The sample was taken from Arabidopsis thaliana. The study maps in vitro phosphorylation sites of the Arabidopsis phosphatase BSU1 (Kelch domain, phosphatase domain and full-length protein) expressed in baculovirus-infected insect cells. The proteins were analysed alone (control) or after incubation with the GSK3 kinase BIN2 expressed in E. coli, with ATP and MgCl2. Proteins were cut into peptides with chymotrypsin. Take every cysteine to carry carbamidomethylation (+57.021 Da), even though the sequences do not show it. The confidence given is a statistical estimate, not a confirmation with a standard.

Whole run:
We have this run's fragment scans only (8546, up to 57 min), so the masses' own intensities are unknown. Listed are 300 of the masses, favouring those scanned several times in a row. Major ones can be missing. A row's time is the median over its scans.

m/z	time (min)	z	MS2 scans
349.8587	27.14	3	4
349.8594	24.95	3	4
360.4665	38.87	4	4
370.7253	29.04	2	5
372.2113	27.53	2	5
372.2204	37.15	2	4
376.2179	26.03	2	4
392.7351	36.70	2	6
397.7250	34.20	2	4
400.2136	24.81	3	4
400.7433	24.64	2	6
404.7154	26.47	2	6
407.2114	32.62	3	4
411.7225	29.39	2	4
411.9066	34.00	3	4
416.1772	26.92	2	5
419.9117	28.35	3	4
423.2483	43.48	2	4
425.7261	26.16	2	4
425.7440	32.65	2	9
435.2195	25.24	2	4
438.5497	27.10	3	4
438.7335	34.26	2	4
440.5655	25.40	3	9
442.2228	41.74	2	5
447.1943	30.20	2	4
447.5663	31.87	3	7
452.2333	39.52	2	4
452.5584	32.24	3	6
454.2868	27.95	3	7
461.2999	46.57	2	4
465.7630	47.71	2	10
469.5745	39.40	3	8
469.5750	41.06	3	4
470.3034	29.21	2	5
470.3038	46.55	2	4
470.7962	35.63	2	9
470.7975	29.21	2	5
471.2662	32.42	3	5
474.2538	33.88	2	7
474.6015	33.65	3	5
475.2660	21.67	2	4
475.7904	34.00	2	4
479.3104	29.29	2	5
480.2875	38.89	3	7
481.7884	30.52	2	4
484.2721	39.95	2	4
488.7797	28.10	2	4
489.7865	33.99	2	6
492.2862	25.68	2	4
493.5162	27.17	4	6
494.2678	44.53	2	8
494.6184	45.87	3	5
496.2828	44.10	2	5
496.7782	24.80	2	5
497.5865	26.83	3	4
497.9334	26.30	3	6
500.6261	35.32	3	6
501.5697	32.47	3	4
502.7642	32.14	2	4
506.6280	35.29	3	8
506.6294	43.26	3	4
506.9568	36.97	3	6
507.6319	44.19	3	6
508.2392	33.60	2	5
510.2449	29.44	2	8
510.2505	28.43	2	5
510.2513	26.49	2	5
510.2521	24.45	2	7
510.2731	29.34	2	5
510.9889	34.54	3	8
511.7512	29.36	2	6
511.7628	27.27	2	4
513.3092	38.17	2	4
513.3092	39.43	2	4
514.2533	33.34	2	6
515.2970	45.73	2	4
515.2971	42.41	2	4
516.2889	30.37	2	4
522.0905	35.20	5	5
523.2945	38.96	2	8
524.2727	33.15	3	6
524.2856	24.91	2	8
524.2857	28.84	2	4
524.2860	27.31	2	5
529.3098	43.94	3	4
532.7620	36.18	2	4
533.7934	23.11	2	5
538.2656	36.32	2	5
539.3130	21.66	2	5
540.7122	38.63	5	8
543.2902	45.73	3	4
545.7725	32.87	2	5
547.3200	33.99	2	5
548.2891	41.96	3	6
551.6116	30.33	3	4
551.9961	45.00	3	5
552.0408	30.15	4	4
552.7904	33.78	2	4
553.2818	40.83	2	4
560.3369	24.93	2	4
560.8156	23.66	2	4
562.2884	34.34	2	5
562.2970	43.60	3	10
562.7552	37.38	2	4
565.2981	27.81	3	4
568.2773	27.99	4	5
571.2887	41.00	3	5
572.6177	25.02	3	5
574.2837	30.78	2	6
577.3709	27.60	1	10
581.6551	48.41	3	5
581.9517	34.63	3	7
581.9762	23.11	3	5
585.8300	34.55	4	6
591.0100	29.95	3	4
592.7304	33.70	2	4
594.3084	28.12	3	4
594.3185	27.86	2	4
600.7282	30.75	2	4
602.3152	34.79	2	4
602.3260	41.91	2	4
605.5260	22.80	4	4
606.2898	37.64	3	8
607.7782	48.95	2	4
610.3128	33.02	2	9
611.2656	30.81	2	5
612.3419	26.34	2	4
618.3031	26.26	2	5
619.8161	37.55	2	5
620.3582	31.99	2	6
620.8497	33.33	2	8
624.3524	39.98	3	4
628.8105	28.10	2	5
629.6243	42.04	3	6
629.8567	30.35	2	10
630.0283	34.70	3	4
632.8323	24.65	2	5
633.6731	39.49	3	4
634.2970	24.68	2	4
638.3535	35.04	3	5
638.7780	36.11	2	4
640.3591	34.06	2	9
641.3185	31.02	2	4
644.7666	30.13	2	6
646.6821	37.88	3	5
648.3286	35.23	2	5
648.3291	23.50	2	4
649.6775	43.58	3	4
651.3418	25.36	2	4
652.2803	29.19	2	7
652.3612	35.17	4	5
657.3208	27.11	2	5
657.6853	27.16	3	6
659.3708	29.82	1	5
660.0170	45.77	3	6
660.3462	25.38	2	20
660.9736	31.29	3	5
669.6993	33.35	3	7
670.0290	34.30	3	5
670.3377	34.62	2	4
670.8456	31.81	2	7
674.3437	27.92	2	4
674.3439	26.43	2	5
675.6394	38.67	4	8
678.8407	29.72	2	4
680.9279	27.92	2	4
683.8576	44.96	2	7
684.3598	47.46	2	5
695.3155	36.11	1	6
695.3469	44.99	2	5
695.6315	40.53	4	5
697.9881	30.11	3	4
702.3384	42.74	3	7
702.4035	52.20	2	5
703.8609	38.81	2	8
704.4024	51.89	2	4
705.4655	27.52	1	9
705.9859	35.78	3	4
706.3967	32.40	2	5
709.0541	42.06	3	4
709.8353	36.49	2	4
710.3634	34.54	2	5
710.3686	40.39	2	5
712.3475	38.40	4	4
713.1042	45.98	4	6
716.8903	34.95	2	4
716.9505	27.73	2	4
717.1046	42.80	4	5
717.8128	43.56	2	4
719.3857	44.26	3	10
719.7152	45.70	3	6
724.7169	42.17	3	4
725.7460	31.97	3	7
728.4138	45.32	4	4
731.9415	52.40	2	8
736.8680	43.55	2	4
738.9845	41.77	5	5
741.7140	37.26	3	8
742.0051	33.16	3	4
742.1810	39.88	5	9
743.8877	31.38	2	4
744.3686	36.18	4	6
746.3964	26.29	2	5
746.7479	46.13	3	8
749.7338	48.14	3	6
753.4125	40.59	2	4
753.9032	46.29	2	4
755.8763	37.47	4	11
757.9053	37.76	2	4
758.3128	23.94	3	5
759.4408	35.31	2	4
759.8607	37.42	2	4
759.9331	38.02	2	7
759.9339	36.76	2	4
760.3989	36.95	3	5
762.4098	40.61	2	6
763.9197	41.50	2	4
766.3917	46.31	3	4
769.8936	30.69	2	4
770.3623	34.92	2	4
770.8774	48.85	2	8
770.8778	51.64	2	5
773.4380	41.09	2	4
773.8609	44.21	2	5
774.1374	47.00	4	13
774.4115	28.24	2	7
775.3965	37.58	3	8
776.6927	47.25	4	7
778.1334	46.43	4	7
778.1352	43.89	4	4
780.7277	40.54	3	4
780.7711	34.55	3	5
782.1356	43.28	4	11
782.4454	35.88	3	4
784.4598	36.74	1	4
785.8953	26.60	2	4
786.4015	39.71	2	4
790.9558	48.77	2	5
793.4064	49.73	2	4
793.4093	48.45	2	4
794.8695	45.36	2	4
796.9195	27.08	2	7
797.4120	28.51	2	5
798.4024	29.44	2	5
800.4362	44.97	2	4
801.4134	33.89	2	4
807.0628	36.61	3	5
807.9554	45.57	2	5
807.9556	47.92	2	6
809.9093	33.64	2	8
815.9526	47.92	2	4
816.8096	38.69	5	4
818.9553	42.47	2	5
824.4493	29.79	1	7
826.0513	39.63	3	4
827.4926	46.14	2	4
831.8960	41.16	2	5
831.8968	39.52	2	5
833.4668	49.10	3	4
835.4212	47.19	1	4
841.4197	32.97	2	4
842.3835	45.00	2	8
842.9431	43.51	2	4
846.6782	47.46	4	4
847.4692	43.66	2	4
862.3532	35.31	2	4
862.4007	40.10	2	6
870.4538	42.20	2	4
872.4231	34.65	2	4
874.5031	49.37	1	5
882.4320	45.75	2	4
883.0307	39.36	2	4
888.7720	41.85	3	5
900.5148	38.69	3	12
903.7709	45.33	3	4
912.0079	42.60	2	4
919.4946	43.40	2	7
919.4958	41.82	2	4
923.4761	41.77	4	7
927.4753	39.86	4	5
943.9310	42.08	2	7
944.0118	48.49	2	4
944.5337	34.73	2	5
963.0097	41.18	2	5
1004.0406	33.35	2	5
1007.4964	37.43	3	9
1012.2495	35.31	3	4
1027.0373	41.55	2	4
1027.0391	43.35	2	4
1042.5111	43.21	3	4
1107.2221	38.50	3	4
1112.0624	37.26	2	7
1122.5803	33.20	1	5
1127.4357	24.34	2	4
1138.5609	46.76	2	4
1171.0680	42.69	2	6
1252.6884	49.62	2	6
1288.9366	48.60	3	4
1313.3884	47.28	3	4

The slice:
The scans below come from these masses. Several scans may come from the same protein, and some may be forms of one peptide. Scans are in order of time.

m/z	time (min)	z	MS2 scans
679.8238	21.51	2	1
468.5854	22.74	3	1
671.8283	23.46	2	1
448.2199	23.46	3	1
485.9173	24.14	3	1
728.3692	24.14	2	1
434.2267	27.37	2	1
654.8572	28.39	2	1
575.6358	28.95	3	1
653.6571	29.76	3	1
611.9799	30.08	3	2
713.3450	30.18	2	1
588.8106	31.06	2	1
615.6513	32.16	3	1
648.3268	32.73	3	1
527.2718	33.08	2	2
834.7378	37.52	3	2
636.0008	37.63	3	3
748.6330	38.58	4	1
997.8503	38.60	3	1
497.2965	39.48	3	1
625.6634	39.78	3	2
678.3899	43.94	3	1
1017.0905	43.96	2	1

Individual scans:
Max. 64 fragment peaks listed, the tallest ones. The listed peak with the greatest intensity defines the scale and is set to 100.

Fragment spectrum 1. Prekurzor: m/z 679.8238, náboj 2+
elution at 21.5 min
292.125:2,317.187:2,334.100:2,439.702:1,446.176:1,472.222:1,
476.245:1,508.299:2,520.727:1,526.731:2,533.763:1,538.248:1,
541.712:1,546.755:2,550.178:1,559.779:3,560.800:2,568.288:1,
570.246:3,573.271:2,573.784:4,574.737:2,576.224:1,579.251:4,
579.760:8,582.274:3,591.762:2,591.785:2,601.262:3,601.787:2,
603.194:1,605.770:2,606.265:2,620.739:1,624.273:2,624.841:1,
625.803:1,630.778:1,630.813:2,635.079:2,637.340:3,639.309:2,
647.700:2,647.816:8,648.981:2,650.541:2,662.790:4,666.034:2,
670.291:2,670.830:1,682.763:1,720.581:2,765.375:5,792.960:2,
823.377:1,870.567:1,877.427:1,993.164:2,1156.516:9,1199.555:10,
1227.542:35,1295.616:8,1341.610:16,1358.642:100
Peptide candidates:
* KKNHEEEM(ox)NAL	good
Protein: Keratin, type I cytoskeletal 14 (KRT14, P02533, Homo sapiens) (or a close relative), a common contaminant
Assigned peaks:
317.19: y3
508.30: b4
637.34: b5
1156.52: b9
1227.54: b10
576.22: y5-NH3
877.43: b7-H2O
439.70: b7-NH3++
570.25: b9-NH3++
605.77: b10-NH3++
1199.56: a10
670.83: precursor-H2O++
1358.64: precursor

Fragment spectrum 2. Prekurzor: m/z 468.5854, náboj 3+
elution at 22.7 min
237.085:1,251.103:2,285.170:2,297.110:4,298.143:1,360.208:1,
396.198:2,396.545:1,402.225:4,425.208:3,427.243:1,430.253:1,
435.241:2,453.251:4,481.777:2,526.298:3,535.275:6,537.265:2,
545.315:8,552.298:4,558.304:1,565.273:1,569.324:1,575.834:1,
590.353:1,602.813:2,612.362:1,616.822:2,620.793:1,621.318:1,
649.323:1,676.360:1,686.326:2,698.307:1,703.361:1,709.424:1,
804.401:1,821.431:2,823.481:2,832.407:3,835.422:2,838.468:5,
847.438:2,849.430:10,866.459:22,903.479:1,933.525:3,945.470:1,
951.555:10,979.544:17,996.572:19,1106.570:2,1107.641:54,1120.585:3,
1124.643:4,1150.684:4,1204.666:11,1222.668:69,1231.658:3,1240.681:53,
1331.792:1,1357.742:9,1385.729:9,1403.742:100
Peptide candidates:
* QRQRPAEIKDY	firm
Protein: Keratin, type I cytoskeletal 14 (KRT14, P02533, Homo sapiens) (or a close relative), a common contaminant
Assigned peaks:
297.11: y2
425.21: y3
835.42: y7
285.17: b2
569.32: b4
866.46: b7
979.54: b8
1107.64: b9
1222.67: b10
649.32: y5-H2O
396.20: b3-NH3
552.30: b4-NH3
360.21: b6-H2O++
849.43: b7-NH3
545.32: b9-H2O++
1204.67: b10-H2O
838.47: a7
951.56: a8
1403.74: precursor
298.14: int. PAE

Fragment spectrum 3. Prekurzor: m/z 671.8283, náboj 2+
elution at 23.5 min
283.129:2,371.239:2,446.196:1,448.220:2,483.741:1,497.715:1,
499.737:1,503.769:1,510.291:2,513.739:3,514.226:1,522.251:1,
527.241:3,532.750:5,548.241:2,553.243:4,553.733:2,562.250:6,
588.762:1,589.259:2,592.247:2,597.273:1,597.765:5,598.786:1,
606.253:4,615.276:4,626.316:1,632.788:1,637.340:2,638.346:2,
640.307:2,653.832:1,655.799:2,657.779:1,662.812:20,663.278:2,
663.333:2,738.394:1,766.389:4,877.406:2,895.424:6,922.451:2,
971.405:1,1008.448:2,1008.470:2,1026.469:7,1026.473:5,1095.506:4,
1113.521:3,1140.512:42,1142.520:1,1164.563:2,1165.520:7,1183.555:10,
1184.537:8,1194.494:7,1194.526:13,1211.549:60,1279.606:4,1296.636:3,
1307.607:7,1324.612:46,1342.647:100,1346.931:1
Relative to scan 1, this peptide measures about 15.99 Da lighter. The peaks in common include that scan's b5. Moved by the same mass: that scan's b9 to 1140.51, b10 to 1211.55.
Peptide candidates:
* KKNHEEEMNAL	firm
Protein: Keratin, type I cytoskeletal 14 (KRT14, P02533, Homo sapiens) (or a close relative), a common contaminant
Assigned peaks:
448.22: y4
371.24: b3
637.34: b5
766.39: b6
895.42: b7
1026.47: b8
513.74: b8++
1140.51: b9
1211.55: b10
877.41: b7-H2O
1008.45: b8-H2O
562.25: b9-NH3++
1194.53: b10-NH3
597.27: b10-H2O++
597.77: b10-NH3++
738.39: a6
1183.56: a10
662.81: precursor-H2O++
1342.65: precursor

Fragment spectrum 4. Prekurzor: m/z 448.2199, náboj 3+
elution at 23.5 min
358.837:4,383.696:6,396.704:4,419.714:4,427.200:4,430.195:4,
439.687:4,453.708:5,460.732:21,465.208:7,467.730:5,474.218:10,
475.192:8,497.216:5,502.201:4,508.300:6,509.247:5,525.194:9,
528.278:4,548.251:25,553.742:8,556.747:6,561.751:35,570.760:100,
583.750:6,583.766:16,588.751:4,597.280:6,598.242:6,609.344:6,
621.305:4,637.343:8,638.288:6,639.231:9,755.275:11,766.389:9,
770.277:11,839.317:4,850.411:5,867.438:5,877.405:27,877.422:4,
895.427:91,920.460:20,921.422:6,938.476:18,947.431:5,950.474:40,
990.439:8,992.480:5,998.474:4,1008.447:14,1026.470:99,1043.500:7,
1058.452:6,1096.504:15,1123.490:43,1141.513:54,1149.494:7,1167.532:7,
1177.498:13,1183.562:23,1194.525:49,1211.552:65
The same neutral mass as scan 3, at another charge and at about the same time. Recurring here: that scan's b5, b6, b7, b8 and b10.
Peptide candidates:
* KKNHEEEMNAL	firm
Protein: Keratin, type I cytoskeletal 14 (KRT14, P02533, Homo sapiens) (or a close relative), a common contaminant
Assigned peaks:
508.30: b4
637.34: b5
766.39: b6
383.70: b6++
895.43: b7
1026.47: b8
570.76: b9++
1211.55: b10
877.42: b7-H2O
1123.49: b9-NH3
561.75: b9-H2O++
1194.53: b10-NH3
867.44: a7
998.47: a8
1183.56: a10
509.25: int. KNHE
525.19: int. HEEE

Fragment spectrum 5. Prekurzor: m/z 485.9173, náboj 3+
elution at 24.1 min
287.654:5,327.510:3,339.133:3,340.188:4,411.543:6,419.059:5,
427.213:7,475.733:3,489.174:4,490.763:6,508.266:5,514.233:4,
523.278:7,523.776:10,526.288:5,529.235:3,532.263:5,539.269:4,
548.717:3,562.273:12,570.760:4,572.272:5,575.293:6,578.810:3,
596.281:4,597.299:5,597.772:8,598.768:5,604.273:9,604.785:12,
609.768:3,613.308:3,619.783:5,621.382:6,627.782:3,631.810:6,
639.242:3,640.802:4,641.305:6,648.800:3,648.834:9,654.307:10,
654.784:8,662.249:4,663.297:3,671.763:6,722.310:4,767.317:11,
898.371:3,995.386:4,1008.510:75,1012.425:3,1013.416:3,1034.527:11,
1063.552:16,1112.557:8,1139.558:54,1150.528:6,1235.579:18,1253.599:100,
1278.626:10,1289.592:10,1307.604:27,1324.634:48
Peptide candidates:
* LKKNHEEEMNAL	speculative
Protein: Keratin, type I cytoskeletal 14 (KRT14, P02533, Homo sapiens) (or a close relative), a common contaminant, if the peptide is right
Assigned peaks:
621.38: b5
1008.51: b8
1139.56: b9
1253.60: b10
1324.63: b11
598.77: y10-H2O++
1235.58: b10-H2O
1307.60: b11-NH3
654.31: b11-NH3++

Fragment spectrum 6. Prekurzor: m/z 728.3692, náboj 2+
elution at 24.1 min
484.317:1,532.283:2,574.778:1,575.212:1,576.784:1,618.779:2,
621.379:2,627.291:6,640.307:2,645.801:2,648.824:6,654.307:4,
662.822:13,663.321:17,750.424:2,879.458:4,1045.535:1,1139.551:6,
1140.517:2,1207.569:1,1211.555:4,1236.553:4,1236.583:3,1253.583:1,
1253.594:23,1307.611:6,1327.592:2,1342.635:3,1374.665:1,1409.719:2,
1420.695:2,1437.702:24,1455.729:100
Compared with scan 3, the neutral mass is about 113.08 Da heavier. Moved by the same mass: that scan's b3 to 484.32 (b4 here), b5 to 750.42 (b6 here), b6 to 879.46 (b7 here), b8 to 1139.55 (b9 here), b9 to 1253.59 (b10 here).
Peptide candidates:
* LKKNHEEEMNAL	firm
Protein: Keratin, type I cytoskeletal 14 (KRT14, P02533, Homo sapiens) (or a close relative), a common contaminant
Assigned peaks:
1342.64: y11
484.32: b4
621.38: b5
750.42: b6
879.46: b7
1139.55: b9
1253.59: b10
627.29: b10++
662.82: b11++
663.32: y11-NH3++
1236.55: b10-NH3
618.78: b10-NH3++
1307.61: b11-NH3
654.31: b11-NH3++

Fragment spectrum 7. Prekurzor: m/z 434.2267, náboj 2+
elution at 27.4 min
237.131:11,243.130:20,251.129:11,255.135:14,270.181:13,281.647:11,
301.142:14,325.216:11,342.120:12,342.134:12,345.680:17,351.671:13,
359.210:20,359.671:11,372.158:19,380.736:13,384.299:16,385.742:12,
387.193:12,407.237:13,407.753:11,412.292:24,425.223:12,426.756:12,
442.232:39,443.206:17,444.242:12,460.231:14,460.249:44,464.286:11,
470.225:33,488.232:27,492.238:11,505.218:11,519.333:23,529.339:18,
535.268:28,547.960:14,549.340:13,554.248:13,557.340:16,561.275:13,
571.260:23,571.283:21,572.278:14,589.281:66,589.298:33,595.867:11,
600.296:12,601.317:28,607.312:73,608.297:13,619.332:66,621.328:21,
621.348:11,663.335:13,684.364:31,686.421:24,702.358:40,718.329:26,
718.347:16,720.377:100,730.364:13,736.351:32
Peptide candidates:
* FTKTEEL	firm
Protein: Keratin, type I cytoskeletal 14 (KRT14, P02533, Homo sapiens) (or a close relative), a common contaminant
Assigned peaks:
619.33: y5
720.38: y6
607.31: b5
736.35: b6
243.13: y2-H2O
601.32: y5-H2O
702.36: y6-H2O
359.21: b3-H2O
460.25: b4-H2O
589.30: b5-H2O
718.35: b6-H2O
359.67: b6-H2O++
425.22: precursor-H2O++
488.23: int. KTEE

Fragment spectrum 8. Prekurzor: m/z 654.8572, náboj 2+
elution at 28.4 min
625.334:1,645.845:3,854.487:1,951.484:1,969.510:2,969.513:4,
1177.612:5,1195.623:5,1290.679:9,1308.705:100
Peptide candidates:
* RRLLEGEDAHL	good
Protein: Keratin, type I cytoskeletal 14 (KRT14, P02533, Homo sapiens) (or a close relative), a common contaminant
Assigned peaks:
854.49: b7
969.51: b8
1177.61: b10
951.48: b8-H2O
645.85: precursor-H2O++
1308.71: precursor

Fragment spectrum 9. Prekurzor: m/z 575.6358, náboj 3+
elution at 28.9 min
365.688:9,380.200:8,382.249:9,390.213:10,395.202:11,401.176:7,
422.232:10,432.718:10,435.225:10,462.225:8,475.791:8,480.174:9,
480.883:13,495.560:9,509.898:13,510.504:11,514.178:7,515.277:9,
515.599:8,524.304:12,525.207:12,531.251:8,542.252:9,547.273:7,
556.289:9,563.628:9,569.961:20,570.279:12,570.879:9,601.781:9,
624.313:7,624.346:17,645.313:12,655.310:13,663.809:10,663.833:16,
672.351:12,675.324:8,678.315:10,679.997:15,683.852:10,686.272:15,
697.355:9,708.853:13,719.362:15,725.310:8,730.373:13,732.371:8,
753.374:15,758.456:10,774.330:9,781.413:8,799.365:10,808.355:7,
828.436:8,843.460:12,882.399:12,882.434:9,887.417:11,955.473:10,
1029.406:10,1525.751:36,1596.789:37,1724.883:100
Peptide candidates:
* KASLENSLEETKGRY	firm
Protein: Keratin, type I cytoskeletal 14 (KRT14, P02533, Homo sapiens) (or a close relative), a common contaminant
Assigned peaks:
395.20: y3
624.35: y5
882.43: y7
1525.75: y13
1596.79: y14
730.37: b7
365.69: b7++
843.46: b8
422.23: b8++
432.72: y7-H2O++
382.25: b4-H2O
955.47: b9-NH3
569.96: precursor-NH3+++
1724.88: precursor

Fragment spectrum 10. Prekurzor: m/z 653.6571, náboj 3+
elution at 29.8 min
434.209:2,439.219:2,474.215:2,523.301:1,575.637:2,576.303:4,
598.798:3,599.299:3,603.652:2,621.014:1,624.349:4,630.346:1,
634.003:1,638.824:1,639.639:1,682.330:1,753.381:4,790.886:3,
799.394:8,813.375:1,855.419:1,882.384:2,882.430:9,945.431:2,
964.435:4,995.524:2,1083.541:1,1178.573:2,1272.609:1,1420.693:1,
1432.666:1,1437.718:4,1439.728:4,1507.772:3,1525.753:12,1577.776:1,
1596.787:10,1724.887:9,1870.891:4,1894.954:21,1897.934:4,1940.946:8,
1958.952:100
Against scan 9, the neutral mass is about 234.06 Da heavier. The peaks in common include that scan's y5, y7, y13 and y14. Shifted by that mass: scan 9's b7 to 964.44 (b9 here).
Peptide candidates:
* SM(ox)KASLENSLEETKGRY	firm
Protein: Keratin, type I cytoskeletal 14 (KRT14, P02533, Homo sapiens) (or a close relative), a common contaminant
Assigned peaks:
523.30: y4
624.35: y5
753.38: y6
882.43: y7
995.52: y8
598.80: y10++
1525.75: y13
1596.79: y14
1724.89: y15
575.64: y15+++
434.21: b4
964.44: b9
1178.57: y10-H2O
1420.69: y12-H2O
474.22: b9-NH3++
1958.95: precursor
599.30: y10++ isotope

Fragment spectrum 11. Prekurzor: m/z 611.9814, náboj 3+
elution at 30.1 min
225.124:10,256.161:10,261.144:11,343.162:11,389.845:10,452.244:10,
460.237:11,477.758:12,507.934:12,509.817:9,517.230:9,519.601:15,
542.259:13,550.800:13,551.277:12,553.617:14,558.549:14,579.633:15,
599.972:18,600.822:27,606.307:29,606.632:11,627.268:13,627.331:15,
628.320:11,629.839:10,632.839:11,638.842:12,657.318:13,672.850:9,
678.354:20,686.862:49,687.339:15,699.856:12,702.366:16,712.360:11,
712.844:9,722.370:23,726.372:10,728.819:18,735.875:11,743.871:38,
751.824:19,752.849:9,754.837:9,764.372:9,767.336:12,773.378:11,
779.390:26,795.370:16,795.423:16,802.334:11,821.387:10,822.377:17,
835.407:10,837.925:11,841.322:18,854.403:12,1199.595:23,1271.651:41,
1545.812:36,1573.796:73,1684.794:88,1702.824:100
Peptide candidates:
* TKTEELNREVATNSEL	firm
Protein: Keratin, type I cytoskeletal 14 (KRT14, P02533, Homo sapiens) (or a close relative), a common contaminant
Assigned peaks:
261.14: y2
460.24: b4
702.37: b6
551.28: b9++
600.82: b10++
1271.65: b11
686.86: b12++
743.87: b13++
1573.80: b14
1702.82: b15
477.76: b8-H2O++
627.33: b11-H2O++
678.35: b12-NH3++
1684.79: b15-H2O
606.31: precursor-NH3+++

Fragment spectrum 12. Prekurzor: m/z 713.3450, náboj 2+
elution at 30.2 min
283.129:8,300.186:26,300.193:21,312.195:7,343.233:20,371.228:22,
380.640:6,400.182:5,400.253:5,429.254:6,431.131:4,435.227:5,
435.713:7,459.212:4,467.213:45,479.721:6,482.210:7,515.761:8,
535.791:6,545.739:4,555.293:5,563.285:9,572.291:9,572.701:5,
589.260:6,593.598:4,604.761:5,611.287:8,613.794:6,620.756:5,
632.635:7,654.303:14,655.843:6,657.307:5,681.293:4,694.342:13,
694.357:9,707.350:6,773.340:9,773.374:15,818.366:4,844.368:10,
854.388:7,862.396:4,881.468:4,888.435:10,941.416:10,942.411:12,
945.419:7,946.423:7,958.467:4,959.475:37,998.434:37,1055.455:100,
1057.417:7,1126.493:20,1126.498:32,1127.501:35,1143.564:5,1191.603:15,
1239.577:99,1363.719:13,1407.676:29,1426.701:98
Peptide candidates:
* SVLAGGSCRAPSTY	firm
Protein: Keratin, type I cytoskeletal 14 (KRT14, P02533, Homo sapiens) (or a close relative), a common contaminant
Assigned peaks:
283.13: y2
467.21: y4
694.36: y6
854.39: y7
941.42: y8
998.43: y9
1055.46: y10
1126.49: y11
1239.58: y12
300.19: b3
371.23: b4
888.44: b9
959.48: b10
1143.56: b12
572.29: b12++
611.29: y12-H2O++
435.71: b9-H2O++
563.29: b12-H2O++
613.79: b13-H2O++
343.23: a4
942.41: y8 isotope

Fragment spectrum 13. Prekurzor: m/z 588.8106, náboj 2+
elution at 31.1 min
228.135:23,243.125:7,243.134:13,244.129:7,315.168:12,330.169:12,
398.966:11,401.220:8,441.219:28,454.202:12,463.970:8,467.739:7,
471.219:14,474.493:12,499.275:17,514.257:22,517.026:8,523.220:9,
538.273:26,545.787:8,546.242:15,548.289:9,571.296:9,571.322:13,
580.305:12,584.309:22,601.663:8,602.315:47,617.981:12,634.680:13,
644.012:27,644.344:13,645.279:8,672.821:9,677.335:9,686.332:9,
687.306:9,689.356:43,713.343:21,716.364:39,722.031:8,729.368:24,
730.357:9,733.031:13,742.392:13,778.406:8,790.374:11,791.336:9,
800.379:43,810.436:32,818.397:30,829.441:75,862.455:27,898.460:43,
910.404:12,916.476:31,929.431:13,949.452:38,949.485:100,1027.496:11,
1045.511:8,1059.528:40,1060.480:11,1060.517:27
Peptide candidates:
* VQSGKSEISEL	firm
Protein: Keratin, type I cytoskeletal 14 (KRT14, P02533, Homo sapiens) (or a close relative), a common contaminant
Assigned peaks:
677.34: y6
862.46: y8
949.49: y9
228.14: b2
315.17: b3
716.36: b7
829.44: b8
916.48: b9
1045.51: b10
243.13: y2-H2O
330.17: y3-H2O
1059.53: y10-H2O
1060.52: y10-NH3
898.46: b9-H2O
514.26: b10-H2O++

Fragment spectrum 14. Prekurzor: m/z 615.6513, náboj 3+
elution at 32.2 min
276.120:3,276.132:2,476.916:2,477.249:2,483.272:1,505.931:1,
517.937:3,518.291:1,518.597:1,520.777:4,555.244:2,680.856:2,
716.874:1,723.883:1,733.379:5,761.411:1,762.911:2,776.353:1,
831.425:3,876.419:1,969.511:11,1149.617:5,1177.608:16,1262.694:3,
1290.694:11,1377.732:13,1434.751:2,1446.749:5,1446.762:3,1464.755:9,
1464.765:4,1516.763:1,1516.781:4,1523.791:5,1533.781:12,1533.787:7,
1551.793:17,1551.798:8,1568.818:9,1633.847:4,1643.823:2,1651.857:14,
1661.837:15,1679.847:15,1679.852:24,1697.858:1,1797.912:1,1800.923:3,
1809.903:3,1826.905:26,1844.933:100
Peptide candidates:
* RRLLEGEDAHLSSSQF	firm
Protein: Keratin, type I cytoskeletal 14 (KRT14, P02533, Homo sapiens) (or a close relative), a common contaminant
Assigned peaks:
555.24: y5
876.42: y8
969.51: b8
520.78: b9++
1177.61: b10
1290.69: b11
1377.73: b12
1464.76: b13
1551.79: b14
1679.85: b15
276.13: y2-H2O
680.86: b12-NH3++
1446.75: b13-H2O
723.88: b13-H2O++
1533.78: b14-H2O
1661.84: b15-H2O
831.43: b15-H2O++
1149.62: a10
1262.69: a11
1523.79: a14
1651.86: a15
1844.93: precursor

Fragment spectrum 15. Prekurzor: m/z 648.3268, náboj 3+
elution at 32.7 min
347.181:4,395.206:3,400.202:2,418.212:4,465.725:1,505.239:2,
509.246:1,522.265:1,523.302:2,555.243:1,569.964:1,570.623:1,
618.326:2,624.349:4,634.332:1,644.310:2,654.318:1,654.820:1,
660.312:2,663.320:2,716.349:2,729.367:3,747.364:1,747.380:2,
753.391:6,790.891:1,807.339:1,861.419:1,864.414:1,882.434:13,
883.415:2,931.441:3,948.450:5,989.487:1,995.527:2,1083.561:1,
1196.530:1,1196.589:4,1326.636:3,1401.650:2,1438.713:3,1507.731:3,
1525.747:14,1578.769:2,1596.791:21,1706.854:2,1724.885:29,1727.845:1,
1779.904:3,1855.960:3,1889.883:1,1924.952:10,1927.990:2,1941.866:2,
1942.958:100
Compared with scan 10, this peptide measures about 15.99 Da lighter. Recurring here: that scan's y4, y5, y6, y7, y8, y13, y14 and y15. Shifted by that mass: that scan's b4 to 418.21, b9 to 948.45.
Peptide candidates:
* SMKASLENSLEETKGRY	firm
Protein: Keratin, type I cytoskeletal 14 (KRT14, P02533, Homo sapiens) (or a close relative), a common contaminant
Assigned peaks:
395.21: y3
523.30: y4
624.35: y5
753.39: y6
882.43: y7
995.53: y8
1196.59: y10
663.32: y11++
1438.71: y12
1525.75: y13
1596.79: y14
1724.89: y15
347.18: b3
418.21: b4
505.24: b5
618.33: b6
747.36: b7
861.42: b8
948.45: b9
660.31: b12++
864.41: y7-H2O
654.32: y11-H2O++
654.82: y11-NH3++
1507.73: y13-H2O
1578.77: y14-H2O
1706.85: y15-H2O
400.20: b4-H2O
729.37: b7-H2O
465.73: b9-H2O++
522.27: b10-H2O++
1942.96: precursor

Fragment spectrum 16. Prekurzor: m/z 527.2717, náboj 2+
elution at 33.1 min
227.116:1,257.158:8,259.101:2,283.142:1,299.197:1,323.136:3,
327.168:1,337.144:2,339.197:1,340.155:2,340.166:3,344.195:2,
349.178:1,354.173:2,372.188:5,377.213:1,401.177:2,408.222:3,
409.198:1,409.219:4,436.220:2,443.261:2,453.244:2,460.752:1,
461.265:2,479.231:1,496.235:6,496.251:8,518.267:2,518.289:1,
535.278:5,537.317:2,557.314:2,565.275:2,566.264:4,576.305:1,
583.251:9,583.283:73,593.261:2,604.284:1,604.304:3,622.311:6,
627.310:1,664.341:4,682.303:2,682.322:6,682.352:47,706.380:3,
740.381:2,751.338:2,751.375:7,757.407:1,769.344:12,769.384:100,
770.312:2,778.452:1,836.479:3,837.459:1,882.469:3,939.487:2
Peptide candidates:
* GGGLSVSSSRF	firm
Protein: Keratin, type I cytoskeletal 14 (KRT14, P02533, Homo sapiens) (or a close relative), a common contaminant
Assigned peaks:
409.22: y3
496.25: y4
583.28: y5
682.35: y6
769.38: y7
882.47: y8
939.49: y9
372.19: b5
565.28: y5-H2O
283.14: y5-H2O++
664.34: y6-H2O
751.38: y7-H2O
453.24: b6-H2O
627.31: b8-H2O
436.22: b10-NH3++
344.20: a5
518.27: precursor-H2O++

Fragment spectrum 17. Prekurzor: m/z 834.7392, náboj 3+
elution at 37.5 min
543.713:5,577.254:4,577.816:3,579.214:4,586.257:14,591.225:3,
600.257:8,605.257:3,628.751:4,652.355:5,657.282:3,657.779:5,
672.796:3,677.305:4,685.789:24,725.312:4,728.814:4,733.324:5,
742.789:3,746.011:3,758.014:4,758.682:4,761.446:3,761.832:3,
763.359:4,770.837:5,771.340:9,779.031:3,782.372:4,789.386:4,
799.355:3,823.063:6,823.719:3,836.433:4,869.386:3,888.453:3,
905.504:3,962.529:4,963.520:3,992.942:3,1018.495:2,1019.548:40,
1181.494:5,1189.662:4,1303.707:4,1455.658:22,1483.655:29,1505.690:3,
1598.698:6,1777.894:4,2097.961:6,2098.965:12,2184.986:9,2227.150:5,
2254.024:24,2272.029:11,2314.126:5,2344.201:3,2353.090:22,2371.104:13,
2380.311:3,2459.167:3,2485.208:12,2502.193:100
Peptide candidates:
* TSSSSM(ox)KGSCGIGGGIGGGSSRISSVL	firm
Protein: Keratin, type I cytoskeletal 14 (KRT14, P02533, Homo sapiens) (or a close relative), a common contaminant
Assigned peaks:
761.45: y7
905.50: y9
962.53: y10
1019.55: y11
1189.66: y13
1303.71: y15
652.36: y15++
1777.89: y20
2314.13: y25
725.31: b7
543.71: b11++
600.26: b12++
657.28: b14++
685.79: b15++
1483.66: b16
770.84: b17++
799.36: b18++
992.94: b22++
2097.96: b23
2184.99: b24
2272.03: b25
2371.10: b26
1018.50: y22-NH3++
579.21: b6-H2O
1181.49: b12-H2O
733.32: b16-H2O++
761.83: b17-H2O++
2254.02: b25-H2O
2353.09: b26-H2O
1455.66: a16
2502.19: precursor
657.78: b14++ isotope
2098.97: b23 isotope

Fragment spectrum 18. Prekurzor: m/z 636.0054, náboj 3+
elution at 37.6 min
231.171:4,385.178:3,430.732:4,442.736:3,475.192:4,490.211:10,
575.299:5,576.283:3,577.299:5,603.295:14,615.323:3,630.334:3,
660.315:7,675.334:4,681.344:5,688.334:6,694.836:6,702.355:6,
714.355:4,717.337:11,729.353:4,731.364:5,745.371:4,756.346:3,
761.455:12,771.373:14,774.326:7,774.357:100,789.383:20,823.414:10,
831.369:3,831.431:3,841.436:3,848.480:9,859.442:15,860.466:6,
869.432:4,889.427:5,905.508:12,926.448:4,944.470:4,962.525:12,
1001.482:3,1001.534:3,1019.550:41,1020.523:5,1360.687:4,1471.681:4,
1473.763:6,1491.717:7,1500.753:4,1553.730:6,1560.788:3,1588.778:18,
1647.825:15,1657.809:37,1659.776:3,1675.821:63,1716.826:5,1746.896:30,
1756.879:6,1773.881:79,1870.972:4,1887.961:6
Compared with scan 17, this peptide measures about 596.20 Da lighter. The peaks in common include scan 17's y7, y9, y10 and y11. Shifted by that mass, divided by the ion's charge: scan 17's b22++ to 694.84 (b16++ here), b24 to 1588.78 (b18 here), b25 to 1675.82 (b19 here).
Peptide candidates:
* KGSCGIGGGIGGGSSRISSVL	good
Protein: Keratin, type I cytoskeletal 14 (KRT14, P02533, Homo sapiens) (or a close relative), a common contaminant
Assigned peaks:
231.17: y2
761.46: y7
848.48: y8
905.51: y9
962.53: y10
1019.55: y11
490.21: b5
603.30: b6
660.32: b7
717.34: b8
774.36: b9
944.47: b11
1001.48: b12
694.84: b16++
1588.78: b18
1675.82: b19
1001.53: y11-H2O
615.32: y14-NH3++
756.35: b9-H2O
869.43: b10-H2O
926.45: b11-H2O
1657.81: b19-H2O
1756.88: b20-H2O
575.30: a6
1560.79: a18
1647.83: a19
630.33: precursor-NH3+++

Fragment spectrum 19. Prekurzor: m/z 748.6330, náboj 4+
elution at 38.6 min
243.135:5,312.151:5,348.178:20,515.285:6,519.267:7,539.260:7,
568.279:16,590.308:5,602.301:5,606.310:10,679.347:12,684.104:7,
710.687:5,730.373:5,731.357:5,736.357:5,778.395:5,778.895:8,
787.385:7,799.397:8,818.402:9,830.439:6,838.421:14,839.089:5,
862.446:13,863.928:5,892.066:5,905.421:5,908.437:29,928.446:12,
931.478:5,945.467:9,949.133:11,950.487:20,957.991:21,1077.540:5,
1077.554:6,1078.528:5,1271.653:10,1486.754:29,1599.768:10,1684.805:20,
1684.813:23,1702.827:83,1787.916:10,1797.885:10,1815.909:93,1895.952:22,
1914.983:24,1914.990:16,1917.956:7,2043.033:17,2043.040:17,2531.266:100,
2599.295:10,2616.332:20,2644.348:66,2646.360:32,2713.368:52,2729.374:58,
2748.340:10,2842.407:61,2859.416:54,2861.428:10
Against scan 13, this peptide measures about 1814.90 Da heavier. Recurring here: scan 13's y8. Moved by the same mass: scan 13's b2 to 2043.03 (b18 here), b7 to 2531.27 (b23 here), b8 to 2644.35 (b24 here).
Peptide candidates:
* TKTEELNREVATNSELVQSGKSEISEL	good
Protein: Keratin, type I cytoskeletal 14 (KRT14, P02533, Homo sapiens) (or a close relative), a common contaminant
Assigned peaks:
348.18: y3
590.31: y5
862.45: y8
1077.54: y10
1271.65: b11
1486.75: b13
787.39: b14++
1702.83: b15
568.28: b15+++
1815.91: b16
1914.98: b17
957.99: b17++
2043.03: b18
710.69: b19+++
2531.27: b23
2644.35: b24
243.14: y2-H2O
931.48: y9-H2O
799.40: b7-NH3
778.40: b14-H2O++
778.90: b14-NH3++
1684.81: b15-H2O
1797.89: b16-H2O
2713.37: b25-H2O
2842.41: b26-H2O
1787.92: a16
2616.33: a24

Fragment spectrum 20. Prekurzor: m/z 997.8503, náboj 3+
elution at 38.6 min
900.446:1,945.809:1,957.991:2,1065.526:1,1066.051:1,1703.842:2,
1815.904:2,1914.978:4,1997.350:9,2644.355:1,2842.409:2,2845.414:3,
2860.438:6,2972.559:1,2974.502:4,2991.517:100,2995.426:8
The same neutral mass as scan 19, at another charge and at about the same time. Shared peaks include that scan's b16, b17, b17++ and b24.
Peptide candidates:
* TKTEELNREVATNSELVQSGKSEISEL	tentative
Protein: Keratin, type I cytoskeletal 14 (KRT14, P02533, Homo sapiens) (or a close relative), a common contaminant, if the peptide is right
Assigned peaks:
1815.90: b16
1914.98: b17
957.99: b17++
1065.53: b19++
2644.36: b24
2860.44: b26
1703.84: y16-NH3
2842.41: b26-H2O
2991.52: precursor

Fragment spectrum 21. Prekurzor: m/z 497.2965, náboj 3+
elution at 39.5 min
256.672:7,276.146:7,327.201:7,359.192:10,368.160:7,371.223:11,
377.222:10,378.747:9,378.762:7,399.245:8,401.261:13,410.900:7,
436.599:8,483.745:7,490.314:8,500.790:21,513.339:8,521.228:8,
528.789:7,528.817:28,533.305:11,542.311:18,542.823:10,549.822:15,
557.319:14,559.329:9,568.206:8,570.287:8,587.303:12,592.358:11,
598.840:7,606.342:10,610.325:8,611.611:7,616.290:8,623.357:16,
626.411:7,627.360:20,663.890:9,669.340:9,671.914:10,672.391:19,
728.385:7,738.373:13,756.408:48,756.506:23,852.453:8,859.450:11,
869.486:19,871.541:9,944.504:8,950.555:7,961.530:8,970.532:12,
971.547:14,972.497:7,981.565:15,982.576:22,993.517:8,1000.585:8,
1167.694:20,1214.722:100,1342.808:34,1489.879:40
Peptide candidates:
* FKTIEDLRNKII	tentative
* FKTIEDLRNKIL	tentative
Protein: Keratin, type I cytoskeletal 14 (KRT14, P02533, Homo sapiens) (or a close relative), a common contaminant
Assigned peaks, assuming the first:
756.51: y6
378.76: y6++
871.54: y7
1000.59: y8
500.79: y8++
1214.72: y10
1342.81: y11
671.91: y11++
377.22: b3
490.31: b4
623.36: b10++
626.41: y5-NH3
982.58: y8-H2O
1489.88: precursor

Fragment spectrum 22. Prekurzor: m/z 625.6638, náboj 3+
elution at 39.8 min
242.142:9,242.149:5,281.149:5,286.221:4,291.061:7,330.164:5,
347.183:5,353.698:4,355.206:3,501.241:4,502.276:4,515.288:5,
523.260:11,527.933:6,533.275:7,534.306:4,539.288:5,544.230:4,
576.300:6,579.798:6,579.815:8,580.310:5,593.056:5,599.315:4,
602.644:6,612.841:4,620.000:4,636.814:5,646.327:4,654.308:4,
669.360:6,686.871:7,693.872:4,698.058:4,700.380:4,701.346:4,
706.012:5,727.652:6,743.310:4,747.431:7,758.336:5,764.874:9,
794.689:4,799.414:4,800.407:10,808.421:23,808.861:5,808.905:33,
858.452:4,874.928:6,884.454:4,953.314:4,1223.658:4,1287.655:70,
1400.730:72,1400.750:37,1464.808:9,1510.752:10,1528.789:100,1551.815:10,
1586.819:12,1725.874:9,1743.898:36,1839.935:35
Peptide candidates:
* RRTM(ox)QNLEIELQSQL	fair
Protein: Keratin, type I cytoskeletal 14 (KRT14, P02533, Homo sapiens) (or a close relative), a common contaminant, if the peptide is right
Assigned peaks:
281.15: b4++
523.26: b8++
579.80: b9++
1287.66: b10
1400.73: b11
1528.79: b12
808.42: b13++
1743.90: b14
242.15: y2-H2O
330.16: y3-NH3
1510.75: b12-H2O
1551.82: b13-CH4SO
799.41: b13-H2O++
1725.87: b14-H2O

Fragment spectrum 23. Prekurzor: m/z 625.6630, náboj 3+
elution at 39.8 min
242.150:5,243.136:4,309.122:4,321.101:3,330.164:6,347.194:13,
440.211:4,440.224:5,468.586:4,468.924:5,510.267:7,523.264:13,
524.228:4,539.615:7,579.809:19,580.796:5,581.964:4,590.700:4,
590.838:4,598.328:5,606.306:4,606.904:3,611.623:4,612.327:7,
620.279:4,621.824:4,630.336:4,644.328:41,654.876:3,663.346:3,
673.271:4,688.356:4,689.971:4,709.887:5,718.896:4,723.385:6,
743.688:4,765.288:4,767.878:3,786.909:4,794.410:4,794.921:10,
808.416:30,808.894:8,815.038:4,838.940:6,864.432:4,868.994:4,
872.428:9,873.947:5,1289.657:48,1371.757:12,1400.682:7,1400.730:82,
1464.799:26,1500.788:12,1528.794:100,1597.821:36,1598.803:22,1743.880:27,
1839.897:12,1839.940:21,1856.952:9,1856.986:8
Peptide candidates:
* RRTM(ox)QNLEIELQSQL	firm
Protein: Keratin, type I cytoskeletal 14 (KRT14, P02533, Homo sapiens) (or a close relative), a common contaminant
Assigned peaks:
347.19: y3
523.26: b8++
579.81: b9++
644.33: b10++
1400.73: b11
1528.79: b12
808.42: b13++
1743.88: b14
242.15: y2-H2O
243.14: y2-NH3
330.16: y3-NH3
1464.80: b12-CH4SO
1597.82: b13-H2O
1598.80: b13-NH3
1500.79: a12

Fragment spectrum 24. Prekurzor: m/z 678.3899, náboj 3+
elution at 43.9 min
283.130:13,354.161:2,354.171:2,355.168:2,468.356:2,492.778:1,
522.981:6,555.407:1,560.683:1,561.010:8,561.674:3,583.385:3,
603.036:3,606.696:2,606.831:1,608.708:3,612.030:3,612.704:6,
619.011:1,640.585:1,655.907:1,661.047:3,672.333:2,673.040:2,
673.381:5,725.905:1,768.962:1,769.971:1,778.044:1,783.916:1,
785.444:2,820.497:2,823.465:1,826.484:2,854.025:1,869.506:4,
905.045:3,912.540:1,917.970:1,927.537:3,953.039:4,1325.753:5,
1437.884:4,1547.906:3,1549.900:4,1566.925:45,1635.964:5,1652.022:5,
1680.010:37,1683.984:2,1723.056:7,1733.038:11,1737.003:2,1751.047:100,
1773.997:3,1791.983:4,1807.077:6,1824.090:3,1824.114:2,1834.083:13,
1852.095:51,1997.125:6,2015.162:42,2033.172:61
Peptide candidates:
* KILLDVKTRLEQEIATY	good
Protein: Keratin, type I cytoskeletal 14 (KRT14, P02533, Homo sapiens) (or a close relative), a common contaminant
Assigned peaks:
283.13: y2
354.17: y3
725.91: y12++
1791.98: y15
953.04: y16++
468.36: b4
583.39: b5
1437.88: b12
1566.93: b13
1680.01: b14
1751.05: b15
1852.10: b16
1549.90: b13-NH3
1733.04: b15-H2O
1834.08: b16-H2O
1652.02: a14
1723.06: a15
1824.09: a16
2033.17: precursor

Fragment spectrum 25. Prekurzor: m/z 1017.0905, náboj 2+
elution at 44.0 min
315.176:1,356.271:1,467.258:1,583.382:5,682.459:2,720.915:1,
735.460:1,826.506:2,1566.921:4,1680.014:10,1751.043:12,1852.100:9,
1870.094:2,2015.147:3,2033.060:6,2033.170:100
Same neutral mass as scan 24, at another charge and at about the same time. The peaks in common include scan 24's b5, b13, b14, b15 and b16.
Peptide candidates:
* KILLDVKTRLEQEIATY	good
Protein: Keratin, type I cytoskeletal 14 (KRT14, P02533, Homo sapiens) (or a close relative), a common contaminant
Assigned peaks:
467.26: y4
583.38: b5
682.46: b6
1566.92: b13
1680.01: b14
1751.04: b15
1852.10: b16
2033.17: precursor

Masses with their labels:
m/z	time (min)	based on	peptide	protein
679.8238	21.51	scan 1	KKNHEEEM(ox)NAL	KRT14 of Homo sapiens (or a close relative), a contaminant
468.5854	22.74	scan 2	QRQRPAEIKDY	KRT14 of Homo sapiens (or a close relative), a contaminant
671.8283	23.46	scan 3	KKNHEEEMNAL	KRT14 of Homo sapiens (or a close relative), a contaminant
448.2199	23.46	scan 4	KKNHEEEMNAL	KRT14 of Homo sapiens (or a close relative), a contaminant
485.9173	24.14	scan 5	LKKNHEEEMNAL (only a guess)	KRT14 of Homo sapiens (or a close relative), a contaminant, if the peptide is right
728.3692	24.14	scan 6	LKKNHEEEMNAL	KRT14 of Homo sapiens (or a close relative), a contaminant
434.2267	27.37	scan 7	FTKTEEL	KRT14 of Homo sapiens (or a close relative), a contaminant
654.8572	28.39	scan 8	RRLLEGEDAHL	KRT14 of Homo sapiens (or a close relative), a contaminant
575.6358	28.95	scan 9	KASLENSLEETKGRY	KRT14 of Homo sapiens (or a close relative), a contaminant
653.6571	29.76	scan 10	SM(ox)KASLENSLEETKGRY	KRT14 of Homo sapiens (or a close relative), a contaminant
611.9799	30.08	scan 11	TKTEELNREVATNSEL	KRT14 of Homo sapiens (or a close relative), a contaminant
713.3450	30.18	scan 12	SVLAGGSCRAPSTY	KRT14 of Homo sapiens (or a close relative), a contaminant
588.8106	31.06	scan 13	VQSGKSEISEL	KRT14 of Homo sapiens (or a close relative), a contaminant
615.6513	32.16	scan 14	RRLLEGEDAHLSSSQF	KRT14 of Homo sapiens (or a close relative), a contaminant
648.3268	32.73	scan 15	SMKASLENSLEETKGRY	KRT14 of Homo sapiens (or a close relative), a contaminant
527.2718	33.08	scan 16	GGGLSVSSSRF	KRT14 of Homo sapiens (or a close relative), a contaminant
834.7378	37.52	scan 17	TSSSSM(ox)KGSCGIGGGIGGGSSRISSVL	KRT14 of Homo sapiens (or a close relative), a contaminant
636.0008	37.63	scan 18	KGSCGIGGGIGGGSSRISSVL	KRT14 of Homo sapiens (or a close relative), a contaminant
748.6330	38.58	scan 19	TKTEELNREVATNSELVQSGKSEISEL	KRT14 of Homo sapiens (or a close relative), a contaminant
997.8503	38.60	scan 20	TKTEELNREVATNSELVQSGKSEISEL (uncertain)	KRT14 of Homo sapiens (or a close relative), a contaminant, if the peptide is right
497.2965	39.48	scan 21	FKTIEDLRNKII (I or L uncertain)	KRT14 of Homo sapiens (or a close relative), a contaminant
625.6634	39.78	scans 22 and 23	RRTM(ox)QNLEIELQSQL	KRT14 of Homo sapiens (or a close relative), a contaminant
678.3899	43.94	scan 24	KILLDVKTRLEQEIATY	KRT14 of Homo sapiens (or a close relative), a contaminant
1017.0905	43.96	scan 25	KILLDVKTRLEQEIATY	KRT14 of Homo sapiens (or a close relative), a contaminant

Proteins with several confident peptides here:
- Scans 1, 2, 3, 4, 6, 7, 8, 9, 10, 11, 12, 13, 14, 15, 16, 17, 18, 19, 21, 23, 24 and 25: 18 peptides of Keratin, type I cytoskeletal 14 (KRT14, P02533, Homo sapiens), a common contaminant. These scans cover residues 9-57, 152-162, 166-177, 249-260, 307-366 and 399-431 of its 472 residues. Scans 5, 20 and 22 may belong here too.